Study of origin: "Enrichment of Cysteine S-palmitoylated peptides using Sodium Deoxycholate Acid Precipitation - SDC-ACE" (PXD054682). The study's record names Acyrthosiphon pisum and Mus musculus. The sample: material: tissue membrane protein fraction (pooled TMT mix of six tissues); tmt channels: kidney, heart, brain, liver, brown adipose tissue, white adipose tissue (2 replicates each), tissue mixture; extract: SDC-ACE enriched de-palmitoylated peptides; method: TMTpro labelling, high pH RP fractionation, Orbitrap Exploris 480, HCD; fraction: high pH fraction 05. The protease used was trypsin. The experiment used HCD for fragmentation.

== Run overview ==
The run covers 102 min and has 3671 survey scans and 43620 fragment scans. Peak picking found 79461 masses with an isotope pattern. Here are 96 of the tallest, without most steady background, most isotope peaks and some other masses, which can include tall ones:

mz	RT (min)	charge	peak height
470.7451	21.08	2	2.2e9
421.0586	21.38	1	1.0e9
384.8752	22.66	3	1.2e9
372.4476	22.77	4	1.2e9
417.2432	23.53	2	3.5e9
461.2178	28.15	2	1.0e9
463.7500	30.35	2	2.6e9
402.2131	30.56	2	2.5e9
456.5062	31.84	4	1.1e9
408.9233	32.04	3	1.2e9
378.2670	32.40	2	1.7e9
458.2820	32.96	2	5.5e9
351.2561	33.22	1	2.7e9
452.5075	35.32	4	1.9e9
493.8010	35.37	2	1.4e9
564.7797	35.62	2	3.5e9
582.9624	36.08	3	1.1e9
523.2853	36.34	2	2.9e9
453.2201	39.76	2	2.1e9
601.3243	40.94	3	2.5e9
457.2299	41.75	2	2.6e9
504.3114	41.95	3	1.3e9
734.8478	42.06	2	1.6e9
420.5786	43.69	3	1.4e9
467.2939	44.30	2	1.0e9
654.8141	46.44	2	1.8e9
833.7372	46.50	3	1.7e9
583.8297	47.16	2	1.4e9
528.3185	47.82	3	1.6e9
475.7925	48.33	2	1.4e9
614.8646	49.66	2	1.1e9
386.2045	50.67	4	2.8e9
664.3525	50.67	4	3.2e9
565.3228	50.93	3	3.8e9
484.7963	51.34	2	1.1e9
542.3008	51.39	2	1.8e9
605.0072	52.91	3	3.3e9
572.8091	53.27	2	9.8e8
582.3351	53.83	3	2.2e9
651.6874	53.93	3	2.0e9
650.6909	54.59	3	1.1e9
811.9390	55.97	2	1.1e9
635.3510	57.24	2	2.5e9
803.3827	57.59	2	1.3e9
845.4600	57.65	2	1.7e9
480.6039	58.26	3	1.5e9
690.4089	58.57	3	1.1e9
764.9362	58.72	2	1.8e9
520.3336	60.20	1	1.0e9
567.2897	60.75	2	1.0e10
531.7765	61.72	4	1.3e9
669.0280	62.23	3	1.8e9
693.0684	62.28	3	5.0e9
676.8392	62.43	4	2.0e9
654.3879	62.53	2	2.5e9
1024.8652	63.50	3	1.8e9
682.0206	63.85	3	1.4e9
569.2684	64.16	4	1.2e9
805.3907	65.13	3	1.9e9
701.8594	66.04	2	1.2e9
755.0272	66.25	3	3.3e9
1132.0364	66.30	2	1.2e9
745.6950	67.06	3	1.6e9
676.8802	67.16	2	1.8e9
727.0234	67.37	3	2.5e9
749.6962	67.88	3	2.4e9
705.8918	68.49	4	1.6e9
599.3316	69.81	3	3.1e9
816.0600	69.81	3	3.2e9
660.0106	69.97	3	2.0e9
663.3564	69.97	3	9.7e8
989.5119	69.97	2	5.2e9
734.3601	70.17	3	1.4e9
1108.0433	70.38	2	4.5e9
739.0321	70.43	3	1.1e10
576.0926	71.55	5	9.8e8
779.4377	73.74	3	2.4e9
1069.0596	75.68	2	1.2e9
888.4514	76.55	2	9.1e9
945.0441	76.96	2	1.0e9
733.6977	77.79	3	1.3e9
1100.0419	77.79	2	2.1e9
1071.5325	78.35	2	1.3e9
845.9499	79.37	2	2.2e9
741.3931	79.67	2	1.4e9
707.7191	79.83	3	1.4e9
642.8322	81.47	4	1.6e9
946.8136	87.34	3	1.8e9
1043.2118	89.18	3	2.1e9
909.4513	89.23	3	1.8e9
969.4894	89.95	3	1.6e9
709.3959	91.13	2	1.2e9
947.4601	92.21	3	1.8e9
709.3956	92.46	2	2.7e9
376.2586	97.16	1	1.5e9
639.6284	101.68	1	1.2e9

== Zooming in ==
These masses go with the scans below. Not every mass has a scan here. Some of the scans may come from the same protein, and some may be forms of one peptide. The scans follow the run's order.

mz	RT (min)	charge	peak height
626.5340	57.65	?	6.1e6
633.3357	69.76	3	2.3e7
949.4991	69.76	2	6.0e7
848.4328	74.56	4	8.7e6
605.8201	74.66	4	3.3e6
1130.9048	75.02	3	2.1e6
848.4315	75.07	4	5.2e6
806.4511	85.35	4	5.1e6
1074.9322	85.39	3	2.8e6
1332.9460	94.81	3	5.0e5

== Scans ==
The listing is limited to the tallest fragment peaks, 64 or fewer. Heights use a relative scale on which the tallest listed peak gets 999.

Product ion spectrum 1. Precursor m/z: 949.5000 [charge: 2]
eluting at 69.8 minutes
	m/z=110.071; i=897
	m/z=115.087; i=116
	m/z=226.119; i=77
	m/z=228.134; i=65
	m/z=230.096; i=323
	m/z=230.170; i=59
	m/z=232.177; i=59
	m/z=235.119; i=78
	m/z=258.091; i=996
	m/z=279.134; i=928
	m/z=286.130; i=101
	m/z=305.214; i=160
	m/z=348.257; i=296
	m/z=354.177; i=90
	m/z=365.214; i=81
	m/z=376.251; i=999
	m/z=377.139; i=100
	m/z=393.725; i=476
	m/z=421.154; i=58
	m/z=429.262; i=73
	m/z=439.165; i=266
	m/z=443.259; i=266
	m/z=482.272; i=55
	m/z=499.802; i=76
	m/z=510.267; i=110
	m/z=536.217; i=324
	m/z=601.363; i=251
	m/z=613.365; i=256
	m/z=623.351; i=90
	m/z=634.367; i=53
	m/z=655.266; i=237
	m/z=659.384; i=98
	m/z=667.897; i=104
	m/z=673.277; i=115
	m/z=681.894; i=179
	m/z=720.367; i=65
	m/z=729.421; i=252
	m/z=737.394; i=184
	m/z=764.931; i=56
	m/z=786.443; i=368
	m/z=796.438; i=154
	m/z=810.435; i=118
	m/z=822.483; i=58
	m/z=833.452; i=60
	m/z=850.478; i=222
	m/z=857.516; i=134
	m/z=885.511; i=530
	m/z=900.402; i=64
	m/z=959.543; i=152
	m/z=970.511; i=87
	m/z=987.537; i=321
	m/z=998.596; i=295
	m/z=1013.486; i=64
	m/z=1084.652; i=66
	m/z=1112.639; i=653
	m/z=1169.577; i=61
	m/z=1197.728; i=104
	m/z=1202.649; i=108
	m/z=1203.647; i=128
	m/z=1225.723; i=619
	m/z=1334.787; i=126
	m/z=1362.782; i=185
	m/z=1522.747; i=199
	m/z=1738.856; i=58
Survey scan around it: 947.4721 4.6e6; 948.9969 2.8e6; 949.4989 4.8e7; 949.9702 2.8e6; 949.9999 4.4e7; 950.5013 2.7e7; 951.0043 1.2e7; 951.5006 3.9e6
Peak annotations: 110.07 -> immonium H; 226.12 -> int PQ; 228.13 -> int LN; 230.10 -> int PC[Carbamidomethyl]-CO; 235.12 -> int HP; 258.09 -> int PC[Carbamidomethyl]; 279.13 -> y2; 305.21 -> intact tag; 348.26 -> a1; 354.18 -> int PQQ; 376.25 -> b1; 421.15 -> y3-H2O; 439.17 -> y3; 510.27 -> int PQQGV; 536.22 -> y4; 601.36 -> b3; 623.35 -> int PQQGVL; 673.28 -> y5; 681.89 -> b10^2; 729.42 -> b4; 786.44 -> b5; 810.44 -> b12^2; 857.52 -> a6; 885.51 -> b6; 900.40 -> y7; 998.60 -> b7; 1013.49 -> y8; 1112.64 -> b8; 1169.58 -> y10; 1197.73 -> a9; 1225.72 -> b9; 1334.79 -> a10; 1362.78 -> b10; 1522.75 -> y13
ID: [TMTpro]-APQQGVLNLHPC[Carbamidomethyl]PY
Assignment confidence: 99%
From: Laminin subunit alpha-5 (Lama5, Q61001)

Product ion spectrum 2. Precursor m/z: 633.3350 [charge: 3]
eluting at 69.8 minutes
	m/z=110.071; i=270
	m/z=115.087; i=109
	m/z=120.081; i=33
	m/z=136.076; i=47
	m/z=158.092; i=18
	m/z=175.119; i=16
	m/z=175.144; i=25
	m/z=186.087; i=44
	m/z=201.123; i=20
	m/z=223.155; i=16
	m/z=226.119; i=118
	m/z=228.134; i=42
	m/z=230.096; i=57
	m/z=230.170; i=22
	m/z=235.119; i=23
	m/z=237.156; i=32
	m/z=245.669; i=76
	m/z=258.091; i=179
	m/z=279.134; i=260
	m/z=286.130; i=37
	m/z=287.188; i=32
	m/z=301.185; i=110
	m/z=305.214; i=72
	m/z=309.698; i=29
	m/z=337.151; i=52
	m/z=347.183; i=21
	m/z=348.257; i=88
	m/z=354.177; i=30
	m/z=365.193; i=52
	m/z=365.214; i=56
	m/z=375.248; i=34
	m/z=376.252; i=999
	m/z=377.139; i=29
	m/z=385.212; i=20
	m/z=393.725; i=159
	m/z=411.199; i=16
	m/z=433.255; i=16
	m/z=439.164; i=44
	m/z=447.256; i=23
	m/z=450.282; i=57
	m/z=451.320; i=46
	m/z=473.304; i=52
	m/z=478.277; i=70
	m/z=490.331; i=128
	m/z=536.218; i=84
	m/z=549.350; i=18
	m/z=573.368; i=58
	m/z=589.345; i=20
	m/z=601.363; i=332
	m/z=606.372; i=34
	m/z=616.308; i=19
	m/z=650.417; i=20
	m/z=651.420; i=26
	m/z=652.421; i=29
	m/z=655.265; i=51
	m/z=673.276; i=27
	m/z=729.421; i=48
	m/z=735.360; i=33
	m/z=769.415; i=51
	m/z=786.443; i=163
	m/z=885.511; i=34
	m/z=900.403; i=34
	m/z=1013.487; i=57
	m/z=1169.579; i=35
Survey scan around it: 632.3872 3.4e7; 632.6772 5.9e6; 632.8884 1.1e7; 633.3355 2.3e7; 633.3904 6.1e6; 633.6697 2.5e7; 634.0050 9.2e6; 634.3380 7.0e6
Same neutral mass as scan 1, at another charge and at about the same time. Shared peaks include that scan's b6, y2, y3, y4, y5, y7, y8 and y10.
Peak annotations: 110.07 -> immonium H; 136.08 -> immonium Y; 158.09 -> int QG-CO; 186.09 -> int QG; 226.12 -> int PQ; 228.13 -> int LN; 230.10 -> int PC[Carbamidomethyl]-CO; 235.12 -> int HP; 258.09 -> int PC[Carbamidomethyl]; 279.13 -> y2; 305.21 -> intact tag; 348.26 -> a1; 354.18 -> int PQQ; 365.19 -> int NLH; 376.25 -> b1; 411.20 -> int PQQG; 439.16 -> y3; 473.30 -> b2; 478.28 -> int LNLH; 536.22 -> y4; 573.37 -> a3; 601.36 -> b3; 673.28 -> y5; 729.42 -> b4; 769.42 -> b5-NH3; 786.44 -> b5; 885.51 -> b6; 900.40 -> y7; 1013.49 -> y8; 1169.58 -> y10
ID: [TMTpro]-APQQGVLNLHPC[Carbamidomethyl]PY
Assignment confidence: 99%
From: Laminin subunit alpha-5 (Lama5, Q61001)

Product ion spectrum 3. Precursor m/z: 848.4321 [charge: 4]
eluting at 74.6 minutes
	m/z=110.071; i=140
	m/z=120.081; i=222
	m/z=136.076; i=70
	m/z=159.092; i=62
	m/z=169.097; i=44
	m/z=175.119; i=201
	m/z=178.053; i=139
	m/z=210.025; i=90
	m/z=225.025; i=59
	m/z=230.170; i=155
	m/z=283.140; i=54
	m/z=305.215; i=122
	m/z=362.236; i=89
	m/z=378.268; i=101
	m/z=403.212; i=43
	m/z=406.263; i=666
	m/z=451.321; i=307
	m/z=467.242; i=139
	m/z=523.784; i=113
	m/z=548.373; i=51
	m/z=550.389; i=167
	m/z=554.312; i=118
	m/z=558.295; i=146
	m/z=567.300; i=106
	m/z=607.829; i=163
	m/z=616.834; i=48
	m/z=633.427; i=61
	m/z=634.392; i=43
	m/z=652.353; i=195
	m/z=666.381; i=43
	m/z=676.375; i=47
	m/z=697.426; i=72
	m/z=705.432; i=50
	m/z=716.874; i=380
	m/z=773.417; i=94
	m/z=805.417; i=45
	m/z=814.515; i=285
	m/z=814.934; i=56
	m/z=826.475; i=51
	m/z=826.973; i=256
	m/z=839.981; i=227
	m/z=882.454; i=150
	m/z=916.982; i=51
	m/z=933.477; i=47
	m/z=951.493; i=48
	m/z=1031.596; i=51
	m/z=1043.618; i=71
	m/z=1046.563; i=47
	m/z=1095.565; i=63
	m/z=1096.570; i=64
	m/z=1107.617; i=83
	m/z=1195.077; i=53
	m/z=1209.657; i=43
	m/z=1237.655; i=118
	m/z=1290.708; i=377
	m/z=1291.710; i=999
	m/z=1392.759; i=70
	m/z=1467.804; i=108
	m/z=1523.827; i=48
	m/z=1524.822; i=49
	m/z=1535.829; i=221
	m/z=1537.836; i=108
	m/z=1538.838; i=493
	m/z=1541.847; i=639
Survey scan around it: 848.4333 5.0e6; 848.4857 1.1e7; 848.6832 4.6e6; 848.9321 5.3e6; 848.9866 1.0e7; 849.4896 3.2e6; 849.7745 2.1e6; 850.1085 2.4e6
Peak annotations: 110.07 -> immonium H; 120.08 -> immonium F; 136.08 -> immonium Y; 283.14 -> int PAN; 305.22 -> intact tag; 403.21 -> b4^2; 451.32 -> y1; 467.24 -> b5^2; 523.78 -> b6^2; 550.39 -> y2; 554.31 -> y7^2; 558.30 -> b7-H2O^2; 567.30 -> b7^2; 607.83 -> b8-H2O^2; 616.83 -> b8^2; 633.43 -> y3-CH4SO; 676.38 -> b3; 697.43 -> y3; 805.42 -> b4; 933.48 -> b5; 1043.62 -> y7-CH4SO; 1046.56 -> b6; 1107.62 -> y7
ID: [TMTpro]-AYHEQLSVSEITNAC[Carbamidomethyl]FEPANQM[Oxidation]VK[TMTpro]
Assignment confidence: 90%
From: Tubulin alpha chain (A0A8R1W250, Acyrthosiphon pisum)
Probable second peptide in the scan: [TMTpro]-TPYTDVNIVTIR, 2+, precursor 848.48. Ions: 175.12 -> y1; 666.38 -> b3; 814.52 -> y7; 882.45 -> b5; 1095.57 -> b7; 1290.71 -> y11

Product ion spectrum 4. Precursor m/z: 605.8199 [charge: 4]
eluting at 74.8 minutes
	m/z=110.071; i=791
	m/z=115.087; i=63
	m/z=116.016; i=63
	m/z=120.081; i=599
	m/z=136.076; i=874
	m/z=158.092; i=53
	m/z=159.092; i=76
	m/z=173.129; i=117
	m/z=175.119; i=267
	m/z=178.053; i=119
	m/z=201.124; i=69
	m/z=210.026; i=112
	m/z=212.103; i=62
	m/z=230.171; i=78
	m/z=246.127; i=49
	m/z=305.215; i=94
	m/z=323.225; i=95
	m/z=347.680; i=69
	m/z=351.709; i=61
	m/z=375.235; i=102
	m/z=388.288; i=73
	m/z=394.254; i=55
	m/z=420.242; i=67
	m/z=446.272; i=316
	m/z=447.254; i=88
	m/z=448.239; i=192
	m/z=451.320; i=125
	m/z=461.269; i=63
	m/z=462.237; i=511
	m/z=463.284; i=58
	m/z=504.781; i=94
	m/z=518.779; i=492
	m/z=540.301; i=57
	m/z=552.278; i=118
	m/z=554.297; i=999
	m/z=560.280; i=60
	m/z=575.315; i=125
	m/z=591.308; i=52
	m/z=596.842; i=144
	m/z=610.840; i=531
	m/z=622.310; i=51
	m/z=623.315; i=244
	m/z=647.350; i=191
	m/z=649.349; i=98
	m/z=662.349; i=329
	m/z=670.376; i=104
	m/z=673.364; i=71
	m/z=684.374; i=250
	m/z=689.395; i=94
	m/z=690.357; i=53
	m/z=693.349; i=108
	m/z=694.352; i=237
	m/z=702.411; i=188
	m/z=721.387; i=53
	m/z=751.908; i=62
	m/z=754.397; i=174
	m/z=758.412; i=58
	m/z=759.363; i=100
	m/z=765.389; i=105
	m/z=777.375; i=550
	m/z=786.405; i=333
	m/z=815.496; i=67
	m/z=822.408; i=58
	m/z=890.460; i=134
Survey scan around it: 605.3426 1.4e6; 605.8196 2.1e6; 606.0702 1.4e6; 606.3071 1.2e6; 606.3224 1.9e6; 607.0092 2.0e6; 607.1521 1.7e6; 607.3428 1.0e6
Peak annotations: 110.07 -> immonium H; 120.08 -> immonium F; 136.08 -> immonium Y; 158.09 -> y1-NH3; 173.13 -> int SI-CO; 175.12 -> y1; 201.12 -> int SI; 305.22 -> intact tag; 375.24 -> y3; 420.24 -> b1; 446.27 -> y4; 462.24 -> b5^2; 518.78 -> b6^2; 554.30 -> b7^2; 575.32 -> y5; 591.31 -> y15^3; 610.84 -> b8^2; 649.35 -> b3; 662.35 -> y6; 684.37 -> b9^2; 758.41 -> a4; 759.36 -> y7-H2O; 777.38 -> y7; 786.41 -> b4; 890.46 -> y8
ID: [TMTpro]-DTQHHLAIFYLDSEASIR
Assignment confidence: 99%
From: Laminin subunit alpha-5 (Lama5, Q61001)

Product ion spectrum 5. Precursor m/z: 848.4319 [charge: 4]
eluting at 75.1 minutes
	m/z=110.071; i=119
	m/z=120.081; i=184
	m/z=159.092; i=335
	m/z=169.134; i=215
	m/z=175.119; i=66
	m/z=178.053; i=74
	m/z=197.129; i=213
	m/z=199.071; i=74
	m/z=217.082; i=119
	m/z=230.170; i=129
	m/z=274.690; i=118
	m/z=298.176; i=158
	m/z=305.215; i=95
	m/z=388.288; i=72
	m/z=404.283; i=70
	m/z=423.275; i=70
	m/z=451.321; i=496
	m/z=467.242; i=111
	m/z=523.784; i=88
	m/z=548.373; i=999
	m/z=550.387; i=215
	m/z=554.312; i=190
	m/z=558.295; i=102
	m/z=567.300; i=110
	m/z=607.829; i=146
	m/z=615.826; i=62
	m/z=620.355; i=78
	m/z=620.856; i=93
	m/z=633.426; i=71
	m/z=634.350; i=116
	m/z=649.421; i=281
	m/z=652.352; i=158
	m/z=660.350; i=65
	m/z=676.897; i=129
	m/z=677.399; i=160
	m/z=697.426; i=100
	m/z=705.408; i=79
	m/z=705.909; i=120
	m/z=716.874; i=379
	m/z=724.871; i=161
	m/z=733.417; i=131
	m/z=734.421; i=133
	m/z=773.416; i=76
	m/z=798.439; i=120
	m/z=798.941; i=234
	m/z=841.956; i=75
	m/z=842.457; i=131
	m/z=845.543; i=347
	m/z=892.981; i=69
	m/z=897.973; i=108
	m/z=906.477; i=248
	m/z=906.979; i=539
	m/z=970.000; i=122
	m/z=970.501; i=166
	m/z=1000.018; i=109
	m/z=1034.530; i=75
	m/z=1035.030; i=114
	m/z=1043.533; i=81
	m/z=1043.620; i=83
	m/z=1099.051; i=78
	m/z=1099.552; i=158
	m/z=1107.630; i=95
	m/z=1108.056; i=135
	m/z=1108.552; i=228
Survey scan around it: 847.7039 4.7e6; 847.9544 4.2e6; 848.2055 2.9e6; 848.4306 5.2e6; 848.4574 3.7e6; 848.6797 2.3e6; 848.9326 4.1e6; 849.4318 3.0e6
The same precursor as scan 3. Shared peaks include scan 3's b5^2, b6^2, b7^2, y1, y2, y3 and y7^2.
Peak annotations: 110.07 -> immonium H; 120.08 -> immonium F; 305.22 -> intact tag; 451.32 -> y1; 467.24 -> b5^2; 523.78 -> b6^2; 550.39 -> y2; 554.31 -> y7^2; 558.30 -> b7-H2O^2; 567.30 -> b7^2; 607.83 -> b8-H2O^2; 633.43 -> y3-CH4SO; 660.35 -> b9^2; 697.43 -> y3; 724.87 -> b10^2; 1043.62 -> y7-CH4SO
ID: [TMTpro]-AYHEQLSVSEITNAC[Carbamidomethyl]FEPANQM[Oxidation]VK[TMTpro]
Assignment confidence: 90%
From: Tubulin alpha chain (A0A8R1W250, Acyrthosiphon pisum)

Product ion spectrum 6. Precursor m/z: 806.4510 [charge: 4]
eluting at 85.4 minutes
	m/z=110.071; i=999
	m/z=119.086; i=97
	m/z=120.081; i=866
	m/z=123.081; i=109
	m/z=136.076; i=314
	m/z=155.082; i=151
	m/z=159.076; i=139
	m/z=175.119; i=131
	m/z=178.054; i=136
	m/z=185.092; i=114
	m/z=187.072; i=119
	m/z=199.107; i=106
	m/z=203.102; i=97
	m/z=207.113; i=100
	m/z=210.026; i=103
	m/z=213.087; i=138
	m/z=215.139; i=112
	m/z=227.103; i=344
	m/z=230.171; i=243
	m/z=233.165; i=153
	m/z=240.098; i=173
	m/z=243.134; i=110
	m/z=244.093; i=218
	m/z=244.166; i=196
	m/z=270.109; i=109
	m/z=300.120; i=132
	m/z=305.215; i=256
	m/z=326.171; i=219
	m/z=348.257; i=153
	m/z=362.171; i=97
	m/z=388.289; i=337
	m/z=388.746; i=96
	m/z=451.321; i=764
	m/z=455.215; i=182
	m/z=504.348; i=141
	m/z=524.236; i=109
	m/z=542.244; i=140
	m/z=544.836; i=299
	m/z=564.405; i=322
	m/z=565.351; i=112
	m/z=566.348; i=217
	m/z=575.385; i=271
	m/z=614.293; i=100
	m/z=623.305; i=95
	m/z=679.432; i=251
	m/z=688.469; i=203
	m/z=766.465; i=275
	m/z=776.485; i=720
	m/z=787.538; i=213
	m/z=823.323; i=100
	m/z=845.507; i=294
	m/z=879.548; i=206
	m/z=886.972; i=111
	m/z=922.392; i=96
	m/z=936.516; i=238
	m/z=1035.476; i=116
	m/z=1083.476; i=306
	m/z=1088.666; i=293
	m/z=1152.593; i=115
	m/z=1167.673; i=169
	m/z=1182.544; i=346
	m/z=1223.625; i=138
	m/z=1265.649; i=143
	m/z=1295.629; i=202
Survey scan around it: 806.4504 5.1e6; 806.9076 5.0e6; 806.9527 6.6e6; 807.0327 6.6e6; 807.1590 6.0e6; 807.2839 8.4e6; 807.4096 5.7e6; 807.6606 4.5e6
Peak annotations: 244.17 -> b2-NH3^2; 305.22 -> intact tag; 326.17 -> int VPE; 388.75 -> y4^2; 451.32 -> y1; 455.22 -> int PEVE; 504.35 -> b2; 542.24 -> int PEVES; 564.41 -> y2; 565.35 -> b9-H2O^2; 575.39 -> b3; 679.43 -> y3; 688.47 -> b4; 776.49 -> y4; 787.54 -> b5; 936.52 -> y5; 1152.59 -> y7; 1223.63 -> y8
ID: AK[TMTpro]AIVTTASLVPEVESVASEC[Carbamidomethyl]PDLK[TMTpro]
Assignment confidence: 90%
From: Acyl-coenzyme A synthetase ACSM1, mitochondrial (Acsm1, Q91VA0)

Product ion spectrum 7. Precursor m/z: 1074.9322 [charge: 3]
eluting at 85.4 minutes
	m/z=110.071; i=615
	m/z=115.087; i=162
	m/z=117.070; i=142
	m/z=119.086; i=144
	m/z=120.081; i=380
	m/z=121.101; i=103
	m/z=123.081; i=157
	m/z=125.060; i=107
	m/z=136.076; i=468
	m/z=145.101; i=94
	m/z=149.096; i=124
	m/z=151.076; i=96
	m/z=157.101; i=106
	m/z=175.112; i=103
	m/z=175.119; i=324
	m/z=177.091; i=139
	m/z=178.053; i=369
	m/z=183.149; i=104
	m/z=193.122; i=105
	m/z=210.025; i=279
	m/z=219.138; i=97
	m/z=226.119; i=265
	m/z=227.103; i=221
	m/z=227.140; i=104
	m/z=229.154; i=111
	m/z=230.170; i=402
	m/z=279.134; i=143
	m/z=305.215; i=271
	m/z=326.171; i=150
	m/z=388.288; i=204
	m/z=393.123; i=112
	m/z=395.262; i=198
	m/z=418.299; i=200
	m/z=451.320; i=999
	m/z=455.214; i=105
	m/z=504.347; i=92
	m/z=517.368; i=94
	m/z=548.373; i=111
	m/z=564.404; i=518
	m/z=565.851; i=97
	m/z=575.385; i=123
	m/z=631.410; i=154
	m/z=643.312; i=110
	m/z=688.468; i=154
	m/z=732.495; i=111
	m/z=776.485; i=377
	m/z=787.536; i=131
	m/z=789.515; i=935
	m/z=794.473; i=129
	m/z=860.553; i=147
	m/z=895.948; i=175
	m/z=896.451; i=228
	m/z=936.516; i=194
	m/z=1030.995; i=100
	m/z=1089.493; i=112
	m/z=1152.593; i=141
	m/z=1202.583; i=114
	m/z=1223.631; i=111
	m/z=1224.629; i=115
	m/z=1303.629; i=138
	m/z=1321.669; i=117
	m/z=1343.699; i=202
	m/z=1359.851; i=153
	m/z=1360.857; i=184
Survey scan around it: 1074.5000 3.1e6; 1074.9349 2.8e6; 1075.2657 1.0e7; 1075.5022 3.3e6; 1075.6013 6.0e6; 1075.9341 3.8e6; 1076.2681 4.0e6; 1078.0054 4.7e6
The same neutral mass as scan 6, at another charge and at about the same time. Shared peaks include scan 6's b4, b5, y1, y2, y4, y5, y7 and y8.
Peak annotations: 305.22 -> intact tag; 326.17 -> int VPE; 451.32 -> y1; 455.21 -> int PEVE; 504.35 -> b2; 564.40 -> y2; 575.39 -> b3; 688.47 -> b4; 776.49 -> y4; 787.54 -> b5; 936.52 -> y5; 1152.59 -> y7; 1223.63 -> y8; 1224.63 -> y8 isotope; 1359.85 -> b11; 1360.86 -> b11 isotope
ID: AK[TMTpro]AIVTTASLVPEVESVASEC[Carbamidomethyl]PDLK[TMTpro]
Assignment confidence: 90%
From: Acyl-coenzyme A synthetase ACSM1, mitochondrial (Acsm1, Q91VA0)

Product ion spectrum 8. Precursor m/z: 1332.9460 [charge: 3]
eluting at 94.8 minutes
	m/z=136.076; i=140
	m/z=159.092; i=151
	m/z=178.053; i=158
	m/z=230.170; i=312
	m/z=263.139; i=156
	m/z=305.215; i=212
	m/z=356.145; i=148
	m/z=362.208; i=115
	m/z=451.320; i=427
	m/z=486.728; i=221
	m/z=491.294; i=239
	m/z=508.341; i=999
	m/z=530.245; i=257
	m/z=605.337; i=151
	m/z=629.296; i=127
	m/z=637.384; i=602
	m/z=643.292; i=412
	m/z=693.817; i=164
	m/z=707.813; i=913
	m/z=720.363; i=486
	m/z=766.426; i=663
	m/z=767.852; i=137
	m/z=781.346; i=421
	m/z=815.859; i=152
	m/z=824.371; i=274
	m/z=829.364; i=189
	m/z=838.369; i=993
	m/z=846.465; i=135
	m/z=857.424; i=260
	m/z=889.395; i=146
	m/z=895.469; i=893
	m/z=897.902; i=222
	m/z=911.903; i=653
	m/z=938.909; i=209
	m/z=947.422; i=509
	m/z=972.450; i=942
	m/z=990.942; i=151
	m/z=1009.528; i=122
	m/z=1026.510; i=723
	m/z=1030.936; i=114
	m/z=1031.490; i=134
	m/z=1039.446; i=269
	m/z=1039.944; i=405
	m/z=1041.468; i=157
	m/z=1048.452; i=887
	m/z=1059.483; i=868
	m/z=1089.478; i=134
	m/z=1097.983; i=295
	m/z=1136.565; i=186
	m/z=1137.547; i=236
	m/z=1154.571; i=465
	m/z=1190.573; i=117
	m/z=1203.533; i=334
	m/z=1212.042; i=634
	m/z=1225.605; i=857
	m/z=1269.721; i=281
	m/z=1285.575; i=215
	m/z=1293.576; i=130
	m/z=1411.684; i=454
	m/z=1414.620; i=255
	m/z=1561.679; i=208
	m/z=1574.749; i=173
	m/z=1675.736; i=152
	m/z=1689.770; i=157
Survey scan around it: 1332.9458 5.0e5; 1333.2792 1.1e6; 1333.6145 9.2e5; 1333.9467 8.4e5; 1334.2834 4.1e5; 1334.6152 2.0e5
Peak annotations: 136.08 -> immonium Y; 159.09 -> immonium W; 305.22 -> intact tag; 356.15 -> int PEE; 451.32 -> y1; 486.73 -> b5^2; 491.29 -> b1; 508.34 -> y2; 530.25 -> b6^2; 605.34 -> b2; 637.38 -> y3; 643.29 -> b8^2; 707.81 -> b9^2; 720.36 -> b3; 766.43 -> y4; 781.35 -> b10^2; 829.36 -> b11-H2O^2; 838.37 -> b11^2; 857.42 -> b4; 895.47 -> y5; 911.90 -> b12^2; 938.91 -> b13-NH3^2; 947.42 -> b13^2; 972.45 -> b5; 990.94 -> b14^2; 1026.51 -> y6; 1031.49 -> a6; 1039.45 -> b15-H2O^2; 1039.94 -> b15-NH3^2; 1041.47 -> b6-H2O; 1048.45 -> b15^2; 1059.48 -> b6; 1089.48 -> b16-NH3^2; 1097.98 -> b16^2; 1136.57 -> y7-H2O; 1137.55 -> y7-NH3; 1154.57 -> y7; 1203.53 -> b18-NH3^2; 1212.04 -> b18^2; 1225.61 -> y8; 1285.58 -> b8; 1293.58 -> b19^2; 1411.68 -> y9; 1414.62 -> b9; 1561.68 -> b10; 1574.75 -> y10; 1675.74 -> b11; 1689.77 -> y11
ID: [TMTpro]-WNDHDSPEEFNFASDVLDYWAQMEEEGK[TMTpro]
Assignment confidence: 99%
From: Acyl-coenzyme A synthetase ACSM1, mitochondrial (Acsm1, Q91VA0)

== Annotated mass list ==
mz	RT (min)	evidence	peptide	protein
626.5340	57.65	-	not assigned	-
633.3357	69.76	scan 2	[TMTpro]-APQQGVLNLHPC[Carbamidomethyl]PY	Lama5
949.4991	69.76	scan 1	[TMTpro]-APQQGVLNLHPC[Carbamidomethyl]PY	Lama5
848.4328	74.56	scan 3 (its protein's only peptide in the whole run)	[TMTpro]-AYHEQLSVSEITNAC[Carbamidomethyl]FEPANQM[Oxidation]VK[TMTpro]	Tubulin alpha chain (A0A8R1W250) (rests on one peptide)
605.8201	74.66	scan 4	[TMTpro]-DTQHHLAIFYLDSEASIR	Lama5
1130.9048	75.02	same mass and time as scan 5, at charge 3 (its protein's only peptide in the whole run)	[TMTpro]-AYHEQLSVSEITNAC[Carbamidomethyl]FEPANQM[Oxidation]VK[TMTpro]	Tubulin alpha chain (A0A8R1W250) (rests on one peptide)
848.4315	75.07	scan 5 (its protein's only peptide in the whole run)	[TMTpro]-AYHEQLSVSEITNAC[Carbamidomethyl]FEPANQM[Oxidation]VK[TMTpro]	Tubulin alpha chain (A0A8R1W250) (rests on one peptide)
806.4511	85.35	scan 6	AK[TMTpro]AIVTTASLVPEVESVASEC[Carbamidomethyl]PDLK[TMTpro]	Acsm1
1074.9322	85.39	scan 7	AK[TMTpro]AIVTTASLVPEVESVASEC[Carbamidomethyl]PDLK[TMTpro]	Acsm1
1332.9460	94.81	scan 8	[TMTpro]-WNDHDSPEEFNFASDVLDYWAQMEEEGK[TMTpro]	Acsm1

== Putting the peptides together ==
- Scans 1, 2 and 4: 2 peptides of Laminin subunit alpha-5 (Lama5, Q61001). These scans cover residues 1139-1152 and 1162-1179 of its 3718 residues.
- Scans 6, 7 and 8: 2 peptides of Acyl-coenzyme A synthetase ACSM1, mitochondrial (Acsm1, Q91VA0). These scans cover residues 36-63 and 155-179 of its 573 residues.